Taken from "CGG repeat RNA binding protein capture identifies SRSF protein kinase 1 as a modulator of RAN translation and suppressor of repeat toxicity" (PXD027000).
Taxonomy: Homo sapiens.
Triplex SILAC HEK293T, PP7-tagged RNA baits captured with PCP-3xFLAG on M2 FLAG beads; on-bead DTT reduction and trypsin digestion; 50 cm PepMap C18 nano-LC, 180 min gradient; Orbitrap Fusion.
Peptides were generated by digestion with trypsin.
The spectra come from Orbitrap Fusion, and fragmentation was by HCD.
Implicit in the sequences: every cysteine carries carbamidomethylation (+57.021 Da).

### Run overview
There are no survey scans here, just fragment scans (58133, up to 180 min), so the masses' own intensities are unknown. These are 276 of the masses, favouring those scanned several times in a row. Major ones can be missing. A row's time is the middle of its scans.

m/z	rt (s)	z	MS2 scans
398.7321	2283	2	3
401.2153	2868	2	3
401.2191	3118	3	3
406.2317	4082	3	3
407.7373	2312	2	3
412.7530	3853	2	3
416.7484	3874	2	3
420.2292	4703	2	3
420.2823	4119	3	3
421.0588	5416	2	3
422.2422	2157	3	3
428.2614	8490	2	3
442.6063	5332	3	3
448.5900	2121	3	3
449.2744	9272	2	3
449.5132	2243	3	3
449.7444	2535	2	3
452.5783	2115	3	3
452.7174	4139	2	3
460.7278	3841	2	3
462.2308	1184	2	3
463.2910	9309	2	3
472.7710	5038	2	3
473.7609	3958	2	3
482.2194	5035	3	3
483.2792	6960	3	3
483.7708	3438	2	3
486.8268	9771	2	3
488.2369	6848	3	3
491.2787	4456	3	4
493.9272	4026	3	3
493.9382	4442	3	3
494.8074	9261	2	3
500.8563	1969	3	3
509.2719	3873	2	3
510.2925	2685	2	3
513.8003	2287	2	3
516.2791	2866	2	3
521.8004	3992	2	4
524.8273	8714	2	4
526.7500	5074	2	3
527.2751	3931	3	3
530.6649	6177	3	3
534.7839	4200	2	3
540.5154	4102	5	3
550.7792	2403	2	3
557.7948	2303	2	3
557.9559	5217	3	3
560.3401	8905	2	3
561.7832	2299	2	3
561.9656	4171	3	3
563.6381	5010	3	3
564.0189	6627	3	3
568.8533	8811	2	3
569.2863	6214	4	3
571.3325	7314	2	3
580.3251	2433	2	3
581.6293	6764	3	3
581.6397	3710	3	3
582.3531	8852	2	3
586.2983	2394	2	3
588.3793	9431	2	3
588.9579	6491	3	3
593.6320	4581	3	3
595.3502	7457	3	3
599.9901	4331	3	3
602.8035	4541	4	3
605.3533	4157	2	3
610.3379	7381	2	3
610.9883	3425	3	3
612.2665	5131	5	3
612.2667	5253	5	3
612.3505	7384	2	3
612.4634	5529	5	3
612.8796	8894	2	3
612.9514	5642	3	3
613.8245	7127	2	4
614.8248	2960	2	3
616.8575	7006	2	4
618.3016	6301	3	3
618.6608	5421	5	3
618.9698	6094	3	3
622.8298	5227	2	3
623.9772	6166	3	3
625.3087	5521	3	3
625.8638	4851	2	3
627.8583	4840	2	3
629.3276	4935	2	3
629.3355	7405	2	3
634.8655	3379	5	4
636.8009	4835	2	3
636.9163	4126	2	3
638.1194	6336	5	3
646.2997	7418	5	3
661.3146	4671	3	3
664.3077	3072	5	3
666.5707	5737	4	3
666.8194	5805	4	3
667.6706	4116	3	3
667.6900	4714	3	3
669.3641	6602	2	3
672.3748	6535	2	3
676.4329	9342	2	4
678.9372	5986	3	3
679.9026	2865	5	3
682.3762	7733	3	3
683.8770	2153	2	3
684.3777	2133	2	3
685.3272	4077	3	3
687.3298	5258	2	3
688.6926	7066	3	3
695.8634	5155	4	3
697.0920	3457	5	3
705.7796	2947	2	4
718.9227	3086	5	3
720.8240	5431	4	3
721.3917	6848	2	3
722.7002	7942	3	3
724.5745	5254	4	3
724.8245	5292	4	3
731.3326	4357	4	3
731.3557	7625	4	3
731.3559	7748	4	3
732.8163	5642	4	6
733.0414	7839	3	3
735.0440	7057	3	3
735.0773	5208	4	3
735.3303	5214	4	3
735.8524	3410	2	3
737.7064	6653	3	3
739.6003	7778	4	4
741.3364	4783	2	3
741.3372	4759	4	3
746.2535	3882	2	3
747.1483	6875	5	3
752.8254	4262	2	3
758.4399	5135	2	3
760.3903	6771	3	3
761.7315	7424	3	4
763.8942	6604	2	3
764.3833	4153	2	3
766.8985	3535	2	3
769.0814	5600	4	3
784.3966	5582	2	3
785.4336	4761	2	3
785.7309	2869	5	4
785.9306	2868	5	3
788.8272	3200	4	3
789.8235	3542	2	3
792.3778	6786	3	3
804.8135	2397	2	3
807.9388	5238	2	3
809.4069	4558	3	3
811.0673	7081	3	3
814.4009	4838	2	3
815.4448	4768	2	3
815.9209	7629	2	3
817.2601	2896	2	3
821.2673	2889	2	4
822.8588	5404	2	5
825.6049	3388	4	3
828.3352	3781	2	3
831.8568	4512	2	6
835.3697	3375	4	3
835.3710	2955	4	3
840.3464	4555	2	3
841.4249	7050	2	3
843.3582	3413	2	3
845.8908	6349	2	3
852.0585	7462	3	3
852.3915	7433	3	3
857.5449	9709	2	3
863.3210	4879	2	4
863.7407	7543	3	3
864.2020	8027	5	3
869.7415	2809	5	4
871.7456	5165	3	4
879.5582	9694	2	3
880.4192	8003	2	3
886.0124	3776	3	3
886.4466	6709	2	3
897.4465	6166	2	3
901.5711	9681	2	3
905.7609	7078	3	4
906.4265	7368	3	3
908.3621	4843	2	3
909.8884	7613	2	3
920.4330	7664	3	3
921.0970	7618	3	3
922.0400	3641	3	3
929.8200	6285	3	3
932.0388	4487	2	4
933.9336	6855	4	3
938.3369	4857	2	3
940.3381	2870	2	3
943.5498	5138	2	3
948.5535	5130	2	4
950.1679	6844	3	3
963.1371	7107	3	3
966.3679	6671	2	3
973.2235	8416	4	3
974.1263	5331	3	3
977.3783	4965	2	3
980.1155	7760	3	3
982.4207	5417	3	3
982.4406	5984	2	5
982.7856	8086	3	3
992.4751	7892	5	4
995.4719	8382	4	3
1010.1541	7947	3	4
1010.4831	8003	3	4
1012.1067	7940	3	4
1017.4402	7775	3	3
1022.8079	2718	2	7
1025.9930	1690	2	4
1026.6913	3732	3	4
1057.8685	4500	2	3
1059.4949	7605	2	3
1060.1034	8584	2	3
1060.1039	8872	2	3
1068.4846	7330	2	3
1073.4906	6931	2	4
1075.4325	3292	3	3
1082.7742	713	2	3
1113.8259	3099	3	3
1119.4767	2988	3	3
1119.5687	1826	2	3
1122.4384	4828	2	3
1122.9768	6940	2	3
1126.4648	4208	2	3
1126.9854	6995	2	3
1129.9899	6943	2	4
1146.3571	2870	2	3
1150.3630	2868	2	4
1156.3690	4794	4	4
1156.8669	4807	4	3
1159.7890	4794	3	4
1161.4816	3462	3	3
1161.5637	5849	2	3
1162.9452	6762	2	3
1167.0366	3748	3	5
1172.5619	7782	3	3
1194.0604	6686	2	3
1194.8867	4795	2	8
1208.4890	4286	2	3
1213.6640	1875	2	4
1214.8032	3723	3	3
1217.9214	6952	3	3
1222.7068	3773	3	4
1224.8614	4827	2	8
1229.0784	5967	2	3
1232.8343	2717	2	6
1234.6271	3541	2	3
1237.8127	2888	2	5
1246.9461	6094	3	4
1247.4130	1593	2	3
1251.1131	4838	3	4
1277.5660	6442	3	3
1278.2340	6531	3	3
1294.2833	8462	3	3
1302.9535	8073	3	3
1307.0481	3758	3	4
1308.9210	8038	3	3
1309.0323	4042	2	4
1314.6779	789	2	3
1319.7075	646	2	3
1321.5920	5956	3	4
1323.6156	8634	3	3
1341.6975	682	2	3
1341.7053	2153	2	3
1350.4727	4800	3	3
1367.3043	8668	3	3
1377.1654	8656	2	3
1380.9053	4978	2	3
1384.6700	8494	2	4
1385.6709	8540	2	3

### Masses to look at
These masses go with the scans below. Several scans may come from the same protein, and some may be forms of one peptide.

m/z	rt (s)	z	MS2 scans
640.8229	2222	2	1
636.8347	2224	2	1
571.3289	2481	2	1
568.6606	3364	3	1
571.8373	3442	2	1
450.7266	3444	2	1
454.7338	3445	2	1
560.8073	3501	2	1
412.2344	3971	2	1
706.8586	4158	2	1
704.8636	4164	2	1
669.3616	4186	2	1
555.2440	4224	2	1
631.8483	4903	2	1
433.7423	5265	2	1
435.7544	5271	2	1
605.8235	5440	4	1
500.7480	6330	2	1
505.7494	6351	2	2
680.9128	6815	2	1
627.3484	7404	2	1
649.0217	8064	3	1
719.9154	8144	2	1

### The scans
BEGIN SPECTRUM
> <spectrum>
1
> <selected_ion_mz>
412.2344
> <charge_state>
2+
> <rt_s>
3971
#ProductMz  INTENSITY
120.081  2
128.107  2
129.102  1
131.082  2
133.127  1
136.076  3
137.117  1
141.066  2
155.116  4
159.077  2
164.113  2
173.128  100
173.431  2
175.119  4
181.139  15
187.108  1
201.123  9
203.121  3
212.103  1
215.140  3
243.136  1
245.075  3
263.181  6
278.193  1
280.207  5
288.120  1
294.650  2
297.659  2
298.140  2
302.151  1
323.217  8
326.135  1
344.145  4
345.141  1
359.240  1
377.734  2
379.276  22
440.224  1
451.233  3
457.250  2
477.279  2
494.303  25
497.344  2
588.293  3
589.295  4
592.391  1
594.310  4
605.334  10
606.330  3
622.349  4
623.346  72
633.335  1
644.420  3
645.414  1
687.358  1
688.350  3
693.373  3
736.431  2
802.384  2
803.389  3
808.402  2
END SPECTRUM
Proposed sequence: SLEDVVR[Label:13C(6)] (prob. 99%)
Identified fragments:
| m/z | ion |
|---|---|
| 164.11 | y1-NH3 |
| 173.13 | a2 |
| 181.14 | y1 |
| 201.12 | b2 |
| 215.14 | internal-LE-CO |
| 243.14 | internal-LE |
| 245.08 | internal-ED |
| 263.18 | y2-NH3 |
| 280.21 | y2 |
| 326.14 | internal-EDV-H2O |
| 344.15 | internal-EDV |
| 379.28 | y3 |
| 477.28 | y4-NH3 |
| 494.30 | y4 |
| 605.33 | y5-H2O |
| 623.35 | y5 |
| 736.43 | y6 |

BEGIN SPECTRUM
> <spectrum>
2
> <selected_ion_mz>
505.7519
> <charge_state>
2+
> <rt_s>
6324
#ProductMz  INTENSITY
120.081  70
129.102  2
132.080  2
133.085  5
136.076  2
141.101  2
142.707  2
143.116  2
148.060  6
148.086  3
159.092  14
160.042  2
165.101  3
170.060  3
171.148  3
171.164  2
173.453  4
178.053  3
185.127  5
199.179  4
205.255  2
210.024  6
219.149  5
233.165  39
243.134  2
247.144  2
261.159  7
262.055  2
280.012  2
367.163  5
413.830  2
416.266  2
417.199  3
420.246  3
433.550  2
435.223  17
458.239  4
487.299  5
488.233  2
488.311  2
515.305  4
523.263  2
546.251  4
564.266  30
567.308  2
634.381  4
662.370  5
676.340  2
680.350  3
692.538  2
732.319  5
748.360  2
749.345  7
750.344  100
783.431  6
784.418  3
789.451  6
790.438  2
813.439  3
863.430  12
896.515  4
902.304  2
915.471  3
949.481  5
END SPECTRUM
Proposed sequence: FLWESYR[Label:13C(6)15N(4)] (prob. 99%)
Identified fragments:
| m/z | ion |
|---|---|
| 120.08 | immonium F |
| 136.08 | immonium Y |
| 159.09 | immonium W |
| 185.13 | y1 |
| 233.17 | a2 |
| 261.16 | b2 |
| 367.16 | y5-NH3^2 |
| 435.22 | y3 |
| 546.25 | y4-H2O |
| 564.27 | y4 |
| 750.34 | y5 |
| 863.43 | y6 |

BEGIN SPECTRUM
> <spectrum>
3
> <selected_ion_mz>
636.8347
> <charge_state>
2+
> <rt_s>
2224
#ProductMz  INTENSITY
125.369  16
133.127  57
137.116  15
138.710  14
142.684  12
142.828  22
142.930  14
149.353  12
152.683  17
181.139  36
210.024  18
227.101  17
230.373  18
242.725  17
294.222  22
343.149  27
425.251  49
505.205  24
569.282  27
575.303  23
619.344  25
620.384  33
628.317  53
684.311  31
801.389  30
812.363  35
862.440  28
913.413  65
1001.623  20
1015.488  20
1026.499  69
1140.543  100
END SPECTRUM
Proposed sequence: K[Label:2H(4)]NLTQDEMQR[Label:13C(6)] (prob. 99%)
Identified fragments:
| m/z | ion |
|---|---|
| 181.14 | y1 |
| 569.28 | y4 |
| 628.32 | precursor-NH3^2 |
| 684.31 | y5 |
| 812.36 | y6 |
| 913.41 | y7 |
| 1026.50 | y8 |
| 1140.54 | y9 |

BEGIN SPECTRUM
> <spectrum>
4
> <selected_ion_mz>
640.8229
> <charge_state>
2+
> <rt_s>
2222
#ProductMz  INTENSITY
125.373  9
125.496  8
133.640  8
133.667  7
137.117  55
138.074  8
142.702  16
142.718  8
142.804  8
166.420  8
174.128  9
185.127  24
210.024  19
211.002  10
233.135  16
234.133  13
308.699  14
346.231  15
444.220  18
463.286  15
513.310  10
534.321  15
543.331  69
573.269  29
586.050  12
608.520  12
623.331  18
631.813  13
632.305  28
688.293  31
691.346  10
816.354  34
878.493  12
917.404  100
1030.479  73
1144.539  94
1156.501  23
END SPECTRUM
Proposed sequence: K[Label:13C(6)15N(2)]NLTQDEMQR[Label:13C(6)15N(4)] (prob. 99%)
Identified fragments:
| m/z | ion |
|---|---|
| 185.13 | y1 |
| 234.13 | b2-NH3 |
| 346.23 | b3-H2O |
| 444.22 | y3 |
| 573.27 | y4 |
| 631.81 | precursor-H2O^2 |
| 632.31 | precursor-NH3^2 |
| 688.29 | y5 |
| 691.35 | b6-NH3 |
| 816.35 | y6 |
| 917.40 | y7 |
| 1030.48 | y8 |
| 1144.54 | y9 |

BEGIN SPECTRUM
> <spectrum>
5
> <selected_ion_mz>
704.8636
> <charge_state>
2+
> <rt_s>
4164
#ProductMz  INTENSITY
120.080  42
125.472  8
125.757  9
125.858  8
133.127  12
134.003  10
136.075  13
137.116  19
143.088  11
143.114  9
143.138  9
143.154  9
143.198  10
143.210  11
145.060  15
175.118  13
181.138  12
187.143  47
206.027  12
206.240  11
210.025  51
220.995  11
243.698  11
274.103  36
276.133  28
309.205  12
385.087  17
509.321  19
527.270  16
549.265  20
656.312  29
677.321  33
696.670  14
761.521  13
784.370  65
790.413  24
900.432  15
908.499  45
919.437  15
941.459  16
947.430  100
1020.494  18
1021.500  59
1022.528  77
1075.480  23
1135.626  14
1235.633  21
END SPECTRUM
Proposed sequence: SGELNGDQVSLGTK[Label:2H(4)] (prob. 90%)
Identified fragments:
| m/z | ion |
|---|---|
| 133.13 | y1-H2O |
| 145.06 | b2 |
| 274.10 | b3 |
| 309.21 | y3 |
| 509.32 | y5 |
| 908.50 | y9 |
| 1022.53 | y10 |
| 1135.63 | y11 |

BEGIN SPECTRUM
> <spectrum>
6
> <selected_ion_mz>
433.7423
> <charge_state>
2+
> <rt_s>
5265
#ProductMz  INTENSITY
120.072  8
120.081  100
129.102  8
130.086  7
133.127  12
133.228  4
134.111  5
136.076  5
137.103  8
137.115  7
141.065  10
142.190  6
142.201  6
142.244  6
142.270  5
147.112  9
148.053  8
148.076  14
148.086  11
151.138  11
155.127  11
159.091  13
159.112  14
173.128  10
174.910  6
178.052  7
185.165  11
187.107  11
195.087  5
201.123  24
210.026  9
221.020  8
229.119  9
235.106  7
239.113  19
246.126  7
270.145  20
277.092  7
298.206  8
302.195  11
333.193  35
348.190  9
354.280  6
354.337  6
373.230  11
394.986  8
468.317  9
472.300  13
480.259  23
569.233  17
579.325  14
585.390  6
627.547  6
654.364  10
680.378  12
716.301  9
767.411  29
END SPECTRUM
Proposed sequence: VSTVFWK (prob. 99%)
Identified fragments:
| m/z | ion |
|---|---|
| 120.08 | immonium F |
| 129.10 | y1-H2O |
| 130.09 | y1-NH3 |
| 147.11 | y1 |
| 159.09 | immonium W |
| 159.11 | a2 |
| 173.13 | internal-TV-CO |
| 187.11 | b2 |
| 201.12 | internal-TV |
| 270.15 | b3-H2O |
| 333.19 | y2 |
| 348.19 | internal-TVF |
| 480.26 | y3 |
| 579.33 | y4 |
| 680.38 | y5 |
| 767.41 | y6 |

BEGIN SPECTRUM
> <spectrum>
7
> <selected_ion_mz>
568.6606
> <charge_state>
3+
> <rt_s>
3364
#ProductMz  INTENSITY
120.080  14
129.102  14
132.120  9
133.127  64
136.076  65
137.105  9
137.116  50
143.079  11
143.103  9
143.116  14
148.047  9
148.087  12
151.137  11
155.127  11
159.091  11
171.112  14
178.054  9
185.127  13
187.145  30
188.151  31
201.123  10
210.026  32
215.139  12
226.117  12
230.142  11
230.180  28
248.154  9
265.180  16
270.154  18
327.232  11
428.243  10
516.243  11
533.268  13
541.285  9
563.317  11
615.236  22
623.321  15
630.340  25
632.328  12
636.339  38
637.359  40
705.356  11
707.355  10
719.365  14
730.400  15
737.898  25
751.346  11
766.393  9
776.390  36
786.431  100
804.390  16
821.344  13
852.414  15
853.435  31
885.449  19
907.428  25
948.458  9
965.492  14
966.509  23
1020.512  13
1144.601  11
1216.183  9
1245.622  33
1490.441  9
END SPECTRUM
Proposed sequence: K[Label:2H(4)]PPK[Label:2H(4)]PQLMANYYNK[Label:2H(4)] (prob. 99%)
Identified fragments:
| m/z | ion |
|---|---|
| 133.13 | y1-H2O |
| 136.08 | immonium Y |
| 151.14 | y1 |
| 230.18 | b2 |
| 248.15 | y2-NH3 |
| 265.18 | y2 |
| 327.23 | b3 |
| 428.24 | y3 |
| 623.32 | y10^2 |
| 705.36 | y5 |
| 737.90 | y12^2 |
| 776.39 | y6 |
| 786.43 | y13^2 |
| 907.43 | y7 |
| 1020.51 | y8 |
| 1245.62 | y10 |

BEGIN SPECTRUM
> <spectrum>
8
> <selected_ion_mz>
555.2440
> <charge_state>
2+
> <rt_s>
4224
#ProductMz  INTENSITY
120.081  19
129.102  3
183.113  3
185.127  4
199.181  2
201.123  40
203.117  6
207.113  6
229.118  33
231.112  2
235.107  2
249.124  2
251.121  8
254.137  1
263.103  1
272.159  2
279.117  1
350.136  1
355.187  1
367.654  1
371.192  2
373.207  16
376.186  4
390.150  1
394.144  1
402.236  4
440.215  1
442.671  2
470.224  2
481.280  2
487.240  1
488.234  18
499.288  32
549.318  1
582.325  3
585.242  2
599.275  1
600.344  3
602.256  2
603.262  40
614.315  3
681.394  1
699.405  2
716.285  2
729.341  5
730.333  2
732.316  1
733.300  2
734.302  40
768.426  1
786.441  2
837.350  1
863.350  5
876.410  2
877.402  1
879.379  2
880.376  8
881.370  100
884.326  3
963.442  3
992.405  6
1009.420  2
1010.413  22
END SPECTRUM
Proposed sequence: VEFMDDTSR[Label:13C(6)15N(4)] (prob. 99%)
Identified fragments:
| m/z | ion |
|---|---|
| 120.08 | immonium F |
| 185.13 | y1 |
| 201.12 | a2 |
| 229.12 | b2 |
| 251.12 | internal-FM-CO |
| 272.16 | y2 |
| 279.12 | internal-FM |
| 367.65 | y6^2 |
| 373.21 | y3 |
| 376.19 | b3 |
| 394.14 | internal-FMD |
| 470.22 | y4-H2O |
| 488.23 | y4 |
| 603.26 | y5 |
| 716.29 | y6-H2O |
| 734.30 | y6 |
| 881.37 | y7 |
| 992.41 | y8-H2O |
| 1010.41 | y8 |

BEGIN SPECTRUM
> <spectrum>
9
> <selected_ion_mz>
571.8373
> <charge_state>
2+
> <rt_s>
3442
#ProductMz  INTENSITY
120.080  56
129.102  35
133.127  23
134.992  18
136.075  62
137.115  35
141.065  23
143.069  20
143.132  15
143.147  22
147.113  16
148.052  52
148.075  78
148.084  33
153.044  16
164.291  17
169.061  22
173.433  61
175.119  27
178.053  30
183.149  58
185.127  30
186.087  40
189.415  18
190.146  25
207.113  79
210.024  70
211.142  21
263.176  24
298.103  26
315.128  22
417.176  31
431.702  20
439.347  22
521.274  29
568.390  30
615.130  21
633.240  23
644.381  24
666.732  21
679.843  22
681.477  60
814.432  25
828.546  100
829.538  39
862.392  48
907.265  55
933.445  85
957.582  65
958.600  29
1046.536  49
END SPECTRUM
Proposed sequence: ANEFLEVGK[Label:2H(4)]K[Label:2H(4)] (prob. 99%)
Identified fragments:
| m/z | ion |
|---|---|
| 120.08 | immonium F |
| 133.13 | y1-H2O |
| 169.06 | b2-NH3 |
| 186.09 | b2 |
| 298.10 | b3-NH3 |
| 315.13 | b3 |
| 439.35 | y4 |
| 568.39 | y5 |
| 681.48 | y6 |
| 828.55 | y7 |
| 957.58 | y8 |

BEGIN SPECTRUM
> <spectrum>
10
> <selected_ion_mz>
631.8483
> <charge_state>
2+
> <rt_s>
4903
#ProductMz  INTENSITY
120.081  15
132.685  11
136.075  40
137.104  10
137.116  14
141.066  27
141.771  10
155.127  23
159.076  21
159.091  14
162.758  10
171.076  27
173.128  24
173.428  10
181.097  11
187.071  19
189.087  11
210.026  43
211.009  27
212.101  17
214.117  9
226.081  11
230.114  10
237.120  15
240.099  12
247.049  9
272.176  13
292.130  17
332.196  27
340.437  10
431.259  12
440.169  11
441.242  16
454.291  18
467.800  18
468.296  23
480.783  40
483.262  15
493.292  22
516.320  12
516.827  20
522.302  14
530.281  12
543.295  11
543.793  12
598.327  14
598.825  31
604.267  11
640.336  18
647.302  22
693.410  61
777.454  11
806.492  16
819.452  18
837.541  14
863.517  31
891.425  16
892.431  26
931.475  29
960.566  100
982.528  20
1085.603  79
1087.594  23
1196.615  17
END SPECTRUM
Proposed sequence: STNPGISIGDVAK[Label:2H(4)] (prob. 99%)
Identified fragments:
| m/z | ion |
|---|---|
| 171.08 | b2-H2O |
| 189.09 | b2 |
| 480.78 | y10^2 |
| 493.29 | y5 |
| 693.41 | y7 |
| 806.49 | y8 |
| 863.52 | y9 |
| 960.57 | y10 |

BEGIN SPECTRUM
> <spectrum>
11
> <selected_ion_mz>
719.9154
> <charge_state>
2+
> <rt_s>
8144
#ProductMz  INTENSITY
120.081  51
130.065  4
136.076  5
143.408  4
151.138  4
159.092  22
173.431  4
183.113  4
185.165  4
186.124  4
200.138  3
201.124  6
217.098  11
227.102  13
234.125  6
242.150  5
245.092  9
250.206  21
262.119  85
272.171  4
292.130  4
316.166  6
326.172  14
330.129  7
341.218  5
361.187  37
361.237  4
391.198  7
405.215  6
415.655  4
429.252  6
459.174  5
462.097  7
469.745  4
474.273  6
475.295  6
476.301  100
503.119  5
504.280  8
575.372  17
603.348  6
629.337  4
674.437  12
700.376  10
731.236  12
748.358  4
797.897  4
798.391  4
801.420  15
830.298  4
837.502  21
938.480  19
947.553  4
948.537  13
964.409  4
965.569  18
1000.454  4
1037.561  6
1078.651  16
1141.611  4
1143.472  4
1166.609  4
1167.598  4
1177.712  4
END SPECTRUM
Proposed sequence: FNVLQYVVPEVK[Label:2H(4)] (prob. 99%)
Identified fragments:
| m/z | ion |
|---|---|
| 120.08 | immonium F |
| 136.08 | immonium Y |
| 151.14 | y1 |
| 227.10 | internal-PE |
| 234.13 | a2 |
| 242.15 | internal-LQ |
| 245.09 | b2-NH3 |
| 250.21 | y2 |
| 262.12 | b2 |
| 292.13 | internal-QY |
| 326.17 | internal-VPE |
| 341.22 | internal-VLQ |
| 361.19 | b3 |
| 361.24 | y3-H2O |
| 391.20 | internal-QYV |
| 405.22 | internal-LQY |
| 474.27 | b4 |
| 476.30 | y4 |
| 504.28 | internal-VLQY |
| 575.37 | y5 |
| 674.44 | y6 |
| 837.50 | y7 |
| 947.55 | y8-H2O |
| 948.54 | y8-NH3 |
| 965.57 | y8 |
| 1078.65 | y9 |
| 1177.71 | y10 |

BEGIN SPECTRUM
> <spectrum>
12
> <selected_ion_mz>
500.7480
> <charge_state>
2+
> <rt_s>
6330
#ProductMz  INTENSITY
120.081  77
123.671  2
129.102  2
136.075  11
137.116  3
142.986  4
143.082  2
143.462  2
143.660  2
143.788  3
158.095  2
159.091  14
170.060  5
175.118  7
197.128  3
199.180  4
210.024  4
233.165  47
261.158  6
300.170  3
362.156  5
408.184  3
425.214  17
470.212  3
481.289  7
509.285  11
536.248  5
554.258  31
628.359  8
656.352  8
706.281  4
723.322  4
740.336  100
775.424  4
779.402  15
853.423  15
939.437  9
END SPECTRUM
Compared with scan 2, the neutral mass is about 10.01 Da lighter. The peaks in common include scan 2's b2. Moved by the same mass: scan 2's y1 to 175.12, y3 to 425.21, y4 to 554.26, y5 to 740.34, y6 to 853.42.
Proposed sequence: FLWESYR (prob. 99%)
Identified fragments:
| m/z | ion |
|---|---|
| 120.08 | immonium F |
| 136.08 | immonium Y |
| 158.10 | y1-NH3 |
| 159.09 | immonium W |
| 175.12 | y1 |
| 233.17 | a2 |
| 261.16 | b2 |
| 300.17 | internal-LW |
| 362.16 | y5-NH3^2 |
| 408.18 | y3-NH3 |
| 425.21 | y3 |
| 536.25 | y4-H2O |
| 554.26 | y4 |
| 723.32 | y5-NH3 |
| 740.34 | y5 |
| 853.42 | y6 |

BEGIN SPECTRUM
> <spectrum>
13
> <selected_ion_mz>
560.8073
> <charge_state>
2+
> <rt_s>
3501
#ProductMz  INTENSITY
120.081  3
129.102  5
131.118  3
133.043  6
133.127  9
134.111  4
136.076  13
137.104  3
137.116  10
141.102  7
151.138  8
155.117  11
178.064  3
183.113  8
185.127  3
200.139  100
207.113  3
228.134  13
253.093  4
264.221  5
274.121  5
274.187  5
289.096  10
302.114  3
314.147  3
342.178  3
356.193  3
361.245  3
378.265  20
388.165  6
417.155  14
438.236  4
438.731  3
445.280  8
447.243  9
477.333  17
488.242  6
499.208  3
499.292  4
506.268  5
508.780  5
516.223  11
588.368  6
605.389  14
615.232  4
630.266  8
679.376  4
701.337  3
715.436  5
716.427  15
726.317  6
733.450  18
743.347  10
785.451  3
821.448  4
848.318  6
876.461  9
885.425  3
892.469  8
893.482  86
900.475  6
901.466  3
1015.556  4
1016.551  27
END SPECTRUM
Proposed sequence: NICQQVNIK[Label:2H(4)] (prob. 99%)
Identified fragments:
| m/z | ion |
|---|---|
| 133.04 | immonium C(cam) |
| 133.13 | y1-H2O |
| 134.11 | y1-NH3 |
| 151.14 | y1 |
| 200.14 | a2 |
| 228.13 | b2 |
| 264.22 | y2 |
| 274.12 | internal-IC |
| 289.10 | internal-CQ |
| 342.18 | internal-QVN |
| 356.19 | internal-QQV |
| 378.27 | y3 |
| 388.17 | b3 |
| 417.16 | internal-CQQ |
| 438.73 | y7-NH3^2 |
| 447.24 | y7^2 |
| 477.33 | y4 |
| 516.22 | b4 |
| 588.37 | y5-NH3 |
| 605.39 | y5 |
| 716.43 | y6-NH3 |
| 726.32 | b6-NH3 |
| 733.45 | y6 |
| 743.35 | b6 |
| 876.46 | y7-NH3 |
| 893.48 | y7 |

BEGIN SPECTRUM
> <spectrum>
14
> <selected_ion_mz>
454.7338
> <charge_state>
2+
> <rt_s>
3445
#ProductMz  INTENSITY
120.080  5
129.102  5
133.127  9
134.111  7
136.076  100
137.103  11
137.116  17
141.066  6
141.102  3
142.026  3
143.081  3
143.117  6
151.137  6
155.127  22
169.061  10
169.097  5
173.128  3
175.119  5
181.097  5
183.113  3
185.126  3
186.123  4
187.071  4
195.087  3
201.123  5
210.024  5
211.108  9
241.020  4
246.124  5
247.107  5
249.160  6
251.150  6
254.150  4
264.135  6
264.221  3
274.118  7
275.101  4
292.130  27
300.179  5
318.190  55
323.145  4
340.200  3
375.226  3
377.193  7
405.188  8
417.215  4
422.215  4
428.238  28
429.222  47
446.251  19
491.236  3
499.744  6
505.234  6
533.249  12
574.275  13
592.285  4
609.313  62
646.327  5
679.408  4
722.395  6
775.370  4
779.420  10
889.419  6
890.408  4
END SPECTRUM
Proposed sequence: EGLYQYK[Label:13C(6)15N(2)] (prob. 99%)
Identified fragments:
| m/z | ion |
|---|---|
| 136.08 | immonium Y |
| 137.12 | y1-H2O |
| 155.13 | y1 |
| 169.06 | b2-H2O |
| 187.07 | b2 |
| 264.14 | internal-YQ-CO |
| 292.13 | internal-YQ |
| 300.18 | y2-H2O |
| 318.19 | y2 |
| 428.24 | y3-H2O |
| 429.22 | y3-NH3 |
| 446.25 | y3 |
| 592.29 | y4-NH3 |
| 609.31 | y4 |
| 722.40 | y5 |
| 779.42 | y6 |

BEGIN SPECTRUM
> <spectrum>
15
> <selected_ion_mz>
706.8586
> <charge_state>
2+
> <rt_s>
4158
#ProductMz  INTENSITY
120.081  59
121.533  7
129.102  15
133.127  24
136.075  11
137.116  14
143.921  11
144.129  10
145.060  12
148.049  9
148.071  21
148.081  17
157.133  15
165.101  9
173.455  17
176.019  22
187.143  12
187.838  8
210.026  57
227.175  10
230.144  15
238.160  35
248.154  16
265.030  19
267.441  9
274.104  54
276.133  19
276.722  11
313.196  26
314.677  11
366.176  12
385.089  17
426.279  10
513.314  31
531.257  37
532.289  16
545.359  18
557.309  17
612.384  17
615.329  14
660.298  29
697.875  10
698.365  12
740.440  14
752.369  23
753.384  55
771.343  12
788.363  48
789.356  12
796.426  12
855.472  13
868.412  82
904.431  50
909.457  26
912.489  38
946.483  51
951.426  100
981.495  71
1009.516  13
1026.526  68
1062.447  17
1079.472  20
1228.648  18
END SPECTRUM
Against scan 5, the neutral mass is about 3.99 Da heavier. Recurring here: scan 5's b2 and b3. Moved by the same mass: scan 5's y3 to 313.20, y5 to 513.31, y9 to 912.49, y10 to 1026.53.
Proposed sequence: SGELNGDQVSLGTK[Label:13C(6)15N(2)] (prob. 99%)
Identified fragments:
| m/z | ion |
|---|---|
| 137.12 | y1-H2O |
| 145.06 | b2 |
| 238.16 | y2-H2O |
| 274.10 | b3 |
| 313.20 | y3 |
| 426.28 | y4 |
| 513.31 | y5 |
| 612.38 | y6 |
| 740.44 | y7 |
| 855.47 | y8 |
| 912.49 | y9 |
| 1009.52 | y10-NH3 |
| 1026.53 | y10 |

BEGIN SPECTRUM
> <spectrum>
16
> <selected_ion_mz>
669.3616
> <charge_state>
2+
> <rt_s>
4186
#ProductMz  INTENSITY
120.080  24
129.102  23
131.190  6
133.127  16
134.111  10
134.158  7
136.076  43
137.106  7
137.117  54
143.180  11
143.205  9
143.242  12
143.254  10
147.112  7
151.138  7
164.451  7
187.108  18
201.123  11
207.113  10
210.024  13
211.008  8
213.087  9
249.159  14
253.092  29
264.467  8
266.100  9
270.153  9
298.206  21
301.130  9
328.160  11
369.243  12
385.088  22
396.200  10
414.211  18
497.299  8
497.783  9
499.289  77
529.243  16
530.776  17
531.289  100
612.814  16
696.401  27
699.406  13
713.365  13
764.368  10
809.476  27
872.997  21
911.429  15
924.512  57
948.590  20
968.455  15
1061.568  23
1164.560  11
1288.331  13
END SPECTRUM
Proposed sequence: LYHDIAQQAFK[Label:2H(4)] (prob. 99%)
Identified fragments:
| m/z | ion |
|---|---|
| 120.08 | immonium F |
| 133.13 | y1-H2O |
| 134.11 | y1-NH3 |
| 136.08 | immonium Y |
| 151.14 | y1 |
| 249.16 | a2 |
| 253.09 | internal-HD |
| 298.21 | y2 |
| 301.13 | internal-YH |
| 328.16 | internal-AQQ |
| 369.24 | y3 |
| 396.20 | b3-H2O |
| 414.21 | b3 |
| 497.30 | y4 |
| 529.24 | b4 |
| 531.29 | y9^2 |
| 612.81 | y10^2 |
| 696.40 | y6 |
| 713.37 | b6 |
| 809.48 | y7 |
| 924.51 | y8 |
| 1061.57 | y9 |

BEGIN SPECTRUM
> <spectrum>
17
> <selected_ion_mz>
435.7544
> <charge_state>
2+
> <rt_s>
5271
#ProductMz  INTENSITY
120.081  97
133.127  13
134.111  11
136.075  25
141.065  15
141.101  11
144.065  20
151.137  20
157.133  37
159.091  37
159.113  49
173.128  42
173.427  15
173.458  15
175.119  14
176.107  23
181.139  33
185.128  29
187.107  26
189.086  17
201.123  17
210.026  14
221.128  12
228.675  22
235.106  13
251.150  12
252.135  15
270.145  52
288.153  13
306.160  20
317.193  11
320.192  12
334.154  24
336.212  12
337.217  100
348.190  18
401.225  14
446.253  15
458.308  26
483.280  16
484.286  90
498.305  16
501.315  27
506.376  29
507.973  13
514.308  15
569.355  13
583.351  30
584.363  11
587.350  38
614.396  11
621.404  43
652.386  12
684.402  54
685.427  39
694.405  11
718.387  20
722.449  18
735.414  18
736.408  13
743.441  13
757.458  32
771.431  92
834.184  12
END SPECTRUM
Relative to scan 6, the neutral mass is about 4.02 Da heavier. Shared peaks include that scan's b2. Shifted by that mass: scan 6's y1 to 151.14, y2 to 337.22, y3 to 484.29, y4 to 583.35, y5 to 684.40.
Proposed sequence: VSTVFWK[Label:2H(4)] (prob. 99%)
Identified fragments:
| m/z | ion |
|---|---|
| 120.08 | immonium F |
| 133.13 | y1-H2O |
| 134.11 | y1-NH3 |
| 151.14 | y1 |
| 159.09 | immonium W |
| 159.11 | a2 |
| 173.13 | internal-TV-CO |
| 187.11 | b2 |
| 189.09 | internal-ST |
| 201.12 | internal-TV |
| 270.15 | b3-H2O |
| 288.15 | b3 |
| 306.16 | internal-FW-CO |
| 320.19 | y2-NH3 |
| 334.15 | internal-FW |
| 337.22 | y2 |
| 348.19 | internal-TVF |
| 484.29 | y3 |
| 583.35 | y4 |
| 684.40 | y5 |
| 771.43 | y6 |

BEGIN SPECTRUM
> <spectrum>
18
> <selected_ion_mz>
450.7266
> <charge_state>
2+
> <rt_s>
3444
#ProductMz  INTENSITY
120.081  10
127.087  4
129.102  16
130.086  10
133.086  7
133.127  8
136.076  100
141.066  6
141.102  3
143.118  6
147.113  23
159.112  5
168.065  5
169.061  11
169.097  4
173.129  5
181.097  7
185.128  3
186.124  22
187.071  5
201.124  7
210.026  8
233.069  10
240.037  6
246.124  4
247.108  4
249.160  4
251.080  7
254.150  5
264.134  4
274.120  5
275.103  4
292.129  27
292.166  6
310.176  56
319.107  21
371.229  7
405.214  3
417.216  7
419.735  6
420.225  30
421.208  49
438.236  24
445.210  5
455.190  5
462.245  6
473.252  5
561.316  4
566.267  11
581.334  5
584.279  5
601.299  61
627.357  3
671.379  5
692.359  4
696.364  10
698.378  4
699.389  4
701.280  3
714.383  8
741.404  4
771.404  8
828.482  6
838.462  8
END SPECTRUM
Relative to scan 14, the neutral mass is about 8.01 Da lighter. Shared peaks include that scan's b2. Shifted by that mass: that scan's y1 to 147.11, y2 to 310.18, y3 to 438.24, y4 to 601.30, y5 to 714.38.
Proposed sequence: EGLYQYK (prob. 99%)
Identified fragments:
| m/z | ion |
|---|---|
| 129.10 | y1-H2O |
| 130.09 | y1-NH3 |
| 136.08 | immonium Y |
| 147.11 | y1 |
| 169.06 | b2-H2O |
| 187.07 | b2 |
| 264.13 | internal-YQ-CO |
| 292.13 | internal-YQ |
| 292.17 | y2-H2O |
| 310.18 | y2 |
| 405.21 | internal-LYQ |
| 420.23 | y3-H2O |
| 421.21 | y3-NH3 |
| 438.24 | y3 |
| 445.21 | b4-H2O |
| 455.19 | internal-YQY |
| 601.30 | y4 |
| 714.38 | y5 |
| 771.40 | y6 |

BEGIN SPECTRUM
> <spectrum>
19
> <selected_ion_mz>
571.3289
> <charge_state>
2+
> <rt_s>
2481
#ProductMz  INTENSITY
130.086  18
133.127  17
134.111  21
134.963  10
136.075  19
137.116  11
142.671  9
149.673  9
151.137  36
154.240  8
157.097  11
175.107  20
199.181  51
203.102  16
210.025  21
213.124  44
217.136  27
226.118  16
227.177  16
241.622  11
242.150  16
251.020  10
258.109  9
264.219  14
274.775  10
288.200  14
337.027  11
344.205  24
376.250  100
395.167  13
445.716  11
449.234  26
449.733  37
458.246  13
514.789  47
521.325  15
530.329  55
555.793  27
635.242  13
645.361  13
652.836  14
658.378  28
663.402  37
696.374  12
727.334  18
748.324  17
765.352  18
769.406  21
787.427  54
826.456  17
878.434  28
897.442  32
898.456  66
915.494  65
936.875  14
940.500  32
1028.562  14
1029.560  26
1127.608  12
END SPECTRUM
Proposed sequence: ILQEHEQIK[Label:2H(4)] (prob. 99%)
Identified fragments:
| m/z | ion |
|---|---|
| 133.13 | y1-H2O |
| 134.11 | y1-NH3 |
| 151.14 | y1 |
| 199.18 | a2 |
| 227.18 | b2 |
| 264.22 | y2 |
| 395.17 | internal-QEH |
| 449.23 | y7-H2O^2 |
| 449.73 | y7-NH3^2 |
| 458.25 | y7^2 |
| 514.79 | y8^2 |
| 521.33 | y4 |
| 658.38 | y5 |
| 769.41 | y6-H2O |
| 787.43 | y6 |
| 878.43 | b7 |
| 898.46 | y7-NH3 |
| 915.49 | y7 |
| 1028.56 | y8 |

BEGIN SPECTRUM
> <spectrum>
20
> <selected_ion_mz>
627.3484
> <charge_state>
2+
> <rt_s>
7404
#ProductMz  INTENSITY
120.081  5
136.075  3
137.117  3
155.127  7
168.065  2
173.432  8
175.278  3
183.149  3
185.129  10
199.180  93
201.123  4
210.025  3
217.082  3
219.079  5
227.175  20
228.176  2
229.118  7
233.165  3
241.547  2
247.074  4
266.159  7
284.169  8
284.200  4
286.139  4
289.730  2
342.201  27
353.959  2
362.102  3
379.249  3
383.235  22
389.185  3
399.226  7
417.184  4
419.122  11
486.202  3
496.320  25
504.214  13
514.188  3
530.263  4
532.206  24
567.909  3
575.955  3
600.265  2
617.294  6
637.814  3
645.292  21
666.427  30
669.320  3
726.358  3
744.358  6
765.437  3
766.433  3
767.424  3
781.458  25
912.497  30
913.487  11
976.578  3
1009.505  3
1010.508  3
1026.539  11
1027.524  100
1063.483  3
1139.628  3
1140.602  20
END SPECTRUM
Proposed sequence: LLDMDGIIVEK[Label:13C(6)15N(2)] (prob. 99%)
Identified fragments:
| m/z | ion |
|---|---|
| 137.12 | y1-H2O |
| 155.13 | y1 |
| 199.18 | a2 |
| 201.12 | internal-LD-CO |
| 219.08 | internal-DM-CO |
| 227.18 | b2 |
| 229.12 | internal-LD |
| 247.07 | internal-DM |
| 266.16 | y2-H2O |
| 284.17 | y2 |
| 286.14 | internal-DGI |
| 342.20 | b3 |
| 362.10 | internal-DMD |
| 383.24 | y3 |
| 399.23 | internal-DGII |
| 419.12 | internal-DMDG |
| 496.32 | y4 |
| 617.29 | a6 |
| 645.29 | b6 |
| 666.43 | y6 |
| 781.46 | y7 |
| 912.50 | y8 |
| 1009.51 | y9-H2O |
| 1010.51 | y9-NH3 |
| 1027.52 | y9 |
| 1140.60 | y10 |

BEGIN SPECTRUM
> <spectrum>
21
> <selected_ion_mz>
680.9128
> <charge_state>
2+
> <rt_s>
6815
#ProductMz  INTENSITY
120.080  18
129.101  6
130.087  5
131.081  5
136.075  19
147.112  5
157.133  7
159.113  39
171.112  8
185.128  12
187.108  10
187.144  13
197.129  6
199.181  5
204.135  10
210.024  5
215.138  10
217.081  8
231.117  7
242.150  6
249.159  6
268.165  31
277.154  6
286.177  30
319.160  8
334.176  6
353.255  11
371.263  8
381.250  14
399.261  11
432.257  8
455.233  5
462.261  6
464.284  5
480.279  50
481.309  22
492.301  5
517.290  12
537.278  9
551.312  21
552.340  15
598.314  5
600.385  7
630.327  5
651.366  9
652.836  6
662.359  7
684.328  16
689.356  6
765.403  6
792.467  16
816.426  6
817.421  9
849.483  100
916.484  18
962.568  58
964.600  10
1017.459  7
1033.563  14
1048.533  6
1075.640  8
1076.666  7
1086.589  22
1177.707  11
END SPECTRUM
Proposed sequence: LATLLGLQAPPTR[Label:13C(6)15N(4)] (prob. 99%)
Identified fragments:
| m/z | ion |
|---|---|
| 157.13 | a2 |
| 171.11 | internal-LG |
| 185.13 | b2 |
| 187.14 | internal-TL-CO |
| 197.13 | internal-TL-H2O |
| 215.14 | internal-TL |
| 242.15 | internal-LQ |
| 268.17 | b3-H2O |
| 286.18 | b3 |
| 371.26 | a4 |
| 381.25 | b4-H2O |
| 399.26 | b4 |
| 462.26 | y4-H2O |
| 480.28 | y4 |
| 551.31 | y5 |
| 662.36 | y6-NH3 |
| 792.47 | y7 |
| 849.48 | y8 |
| 962.57 | y9 |
| 1075.64 | b11 |

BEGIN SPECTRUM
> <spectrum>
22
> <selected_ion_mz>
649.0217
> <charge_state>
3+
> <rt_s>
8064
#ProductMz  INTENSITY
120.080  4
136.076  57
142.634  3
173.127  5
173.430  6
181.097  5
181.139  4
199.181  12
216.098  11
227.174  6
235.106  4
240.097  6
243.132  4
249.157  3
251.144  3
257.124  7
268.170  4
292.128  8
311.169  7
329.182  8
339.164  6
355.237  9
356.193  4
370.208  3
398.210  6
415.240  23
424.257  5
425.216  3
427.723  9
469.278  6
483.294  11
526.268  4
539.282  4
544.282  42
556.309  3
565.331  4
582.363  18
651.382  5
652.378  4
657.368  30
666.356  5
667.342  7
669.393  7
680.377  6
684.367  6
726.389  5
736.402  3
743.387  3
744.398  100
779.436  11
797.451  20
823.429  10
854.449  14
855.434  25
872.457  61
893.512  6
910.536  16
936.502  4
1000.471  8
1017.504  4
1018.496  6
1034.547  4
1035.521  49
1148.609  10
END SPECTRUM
Proposed sequence: LLQQVSQIYQSIEFSR[Label:13C(6)] (prob. 99%)
Identified fragments:
| m/z | ion |
|---|---|
| 120.08 | immonium F |
| 136.08 | immonium Y |
| 181.14 | y1 |
| 199.18 | a2 |
| 216.10 | internal-SQ |
| 227.17 | b2 |
| 235.11 | internal-FS |
| 243.13 | internal-IE |
| 251.14 | y2-NH3 |
| 257.12 | internal-QQ |
| 268.17 | y2 |
| 292.13 | internal-YQ |
| 311.17 | internal-SQI-H2O |
| 329.18 | internal-SQI |
| 355.24 | b3 |
| 356.19 | internal-QQV |
| 370.21 | internal-LQQ |
| 398.21 | y3-NH3 |
| 415.24 | y3 |
| 427.72 | y7-H2O^2 |
| 469.28 | internal-LQQV |
| 483.29 | b4 |
| 526.27 | y4-H2O |
| 544.28 | y4 |
| 565.33 | b5-NH3 |
| 582.36 | b5 |
| 651.38 | b6-H2O |
| 657.37 | y5 |
| 669.39 | b6 |
| 726.39 | y6-H2O |
| 744.40 | y6 |
| 779.44 | b7-H2O |
| 797.45 | b7 |
| 854.45 | y7-H2O |
| 855.43 | y7-NH3 |
| 872.46 | y7 |
| 893.51 | b8-NH3 |
| 910.54 | b8 |
| 1017.50 | y8-H2O |
| 1018.50 | y8-NH3 |
| 1035.52 | y8 |
| 1148.61 | y9 |

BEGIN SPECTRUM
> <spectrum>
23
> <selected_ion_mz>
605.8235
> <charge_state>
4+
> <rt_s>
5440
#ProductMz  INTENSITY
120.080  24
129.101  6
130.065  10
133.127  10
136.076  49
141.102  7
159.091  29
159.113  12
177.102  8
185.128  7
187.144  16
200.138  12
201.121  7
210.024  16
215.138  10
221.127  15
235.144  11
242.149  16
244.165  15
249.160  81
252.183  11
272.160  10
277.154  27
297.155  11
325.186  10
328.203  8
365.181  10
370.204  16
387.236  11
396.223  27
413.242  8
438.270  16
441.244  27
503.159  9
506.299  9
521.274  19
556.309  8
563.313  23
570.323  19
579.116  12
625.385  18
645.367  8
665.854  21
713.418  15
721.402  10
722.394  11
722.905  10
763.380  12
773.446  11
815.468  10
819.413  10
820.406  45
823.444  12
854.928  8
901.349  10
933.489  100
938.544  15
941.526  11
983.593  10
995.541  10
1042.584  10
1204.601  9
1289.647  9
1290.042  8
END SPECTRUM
Proposed sequence: K[Label:2H(4)]LGEMWNNLNDSEK[Label:2H(4)]QPYITK[Label:2H(4)] (prob. 60%); else none of these (prob. 40%)
Identified fragments:
| m/z | ion |
|---|---|
| 133.13 | y1-H2O |
| 136.08 | immonium Y |
| 159.09 | immonium W |
| 252.18 | y2 |
| 563.31 | b5 |
| 625.39 | y5 |
| 665.85 | y11^2 |
| 722.39 | y12^2 |
| 763.38 | y19^3 |
| 1204.60 | b10 |

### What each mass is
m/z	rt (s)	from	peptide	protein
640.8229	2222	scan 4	K[Label:13C(6)15N(2)]NLTQDEMQR[Label:13C(6)15N(4)]	EIF3A
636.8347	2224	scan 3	K[Label:2H(4)]NLTQDEMQR[Label:13C(6)]	EIF3A
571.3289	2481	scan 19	ILQEHEQIK[Label:2H(4)]	EIF3A
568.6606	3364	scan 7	K[Label:2H(4)]PPK[Label:2H(4)]PQLMANYYNK[Label:2H(4)]	EIF3A
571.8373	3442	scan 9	ANEFLEVGK[Label:2H(4)]K[Label:2H(4)]	EIF3A
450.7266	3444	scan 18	EGLYQYK	EIF3A
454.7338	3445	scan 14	EGLYQYK[Label:13C(6)15N(2)]	EIF3A
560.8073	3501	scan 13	NICQQVNIK[Label:2H(4)]	EIF3A
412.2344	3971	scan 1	SLEDVVR[Label:13C(6)]	EIF3A (or a close relative)
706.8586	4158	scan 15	SGELNGDQVSLGTK[Label:13C(6)15N(2)]	CUSTOS
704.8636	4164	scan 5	SGELNGDQVSLGTK[Label:2H(4)]	CUSTOS
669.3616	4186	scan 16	LYHDIAQQAFK[Label:2H(4)]	EIF3A
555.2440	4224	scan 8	VEFMDDTSR[Label:13C(6)15N(4)]	RPS28
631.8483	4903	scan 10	STNPGISIGDVAK[Label:2H(4)]	HMGB3
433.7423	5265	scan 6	VSTVFWK	EIF3A
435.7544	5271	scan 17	VSTVFWK[Label:2H(4)]	EIF3A
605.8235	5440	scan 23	K[Label:2H(4)]LGEMWNNLNDSEK[Label:2H(4)]QPYITK[Label:2H(4)] (uncertain)	HMGB3, if the peptide is right
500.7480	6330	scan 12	FLWESYR	EIF3A
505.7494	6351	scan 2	FLWESYR[Label:13C(6)15N(4)]	EIF3A
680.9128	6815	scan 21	LATLLGLQAPPTR[Label:13C(6)15N(4)]	EIF3A
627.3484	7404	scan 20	LLDMDGIIVEK[Label:13C(6)15N(2)]	EIF3A
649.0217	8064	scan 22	LLQQVSQIYQSIEFSR[Label:13C(6)]	EIF3A
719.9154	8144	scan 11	FNVLQYVVPEVK[Label:2H(4)]	EIF3A

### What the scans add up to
- Scans 1, 2, 3, 4, 6, 7, 9, 11, 12, 13, 14, 16, 17, 18, 19, 20, 21 and 22: 14 peptides of Eukaryotic translation initiation factor 3 subunit A (EIF3A, Q14152). These scans cover residues 15-24, 69-91, 152-158, 173-183, 265-285, 308-317, 341-351, 355-367, 377-388, 439-454 and 624-632 of its 1382 residues. 1 of the peptides could also come from a close relative.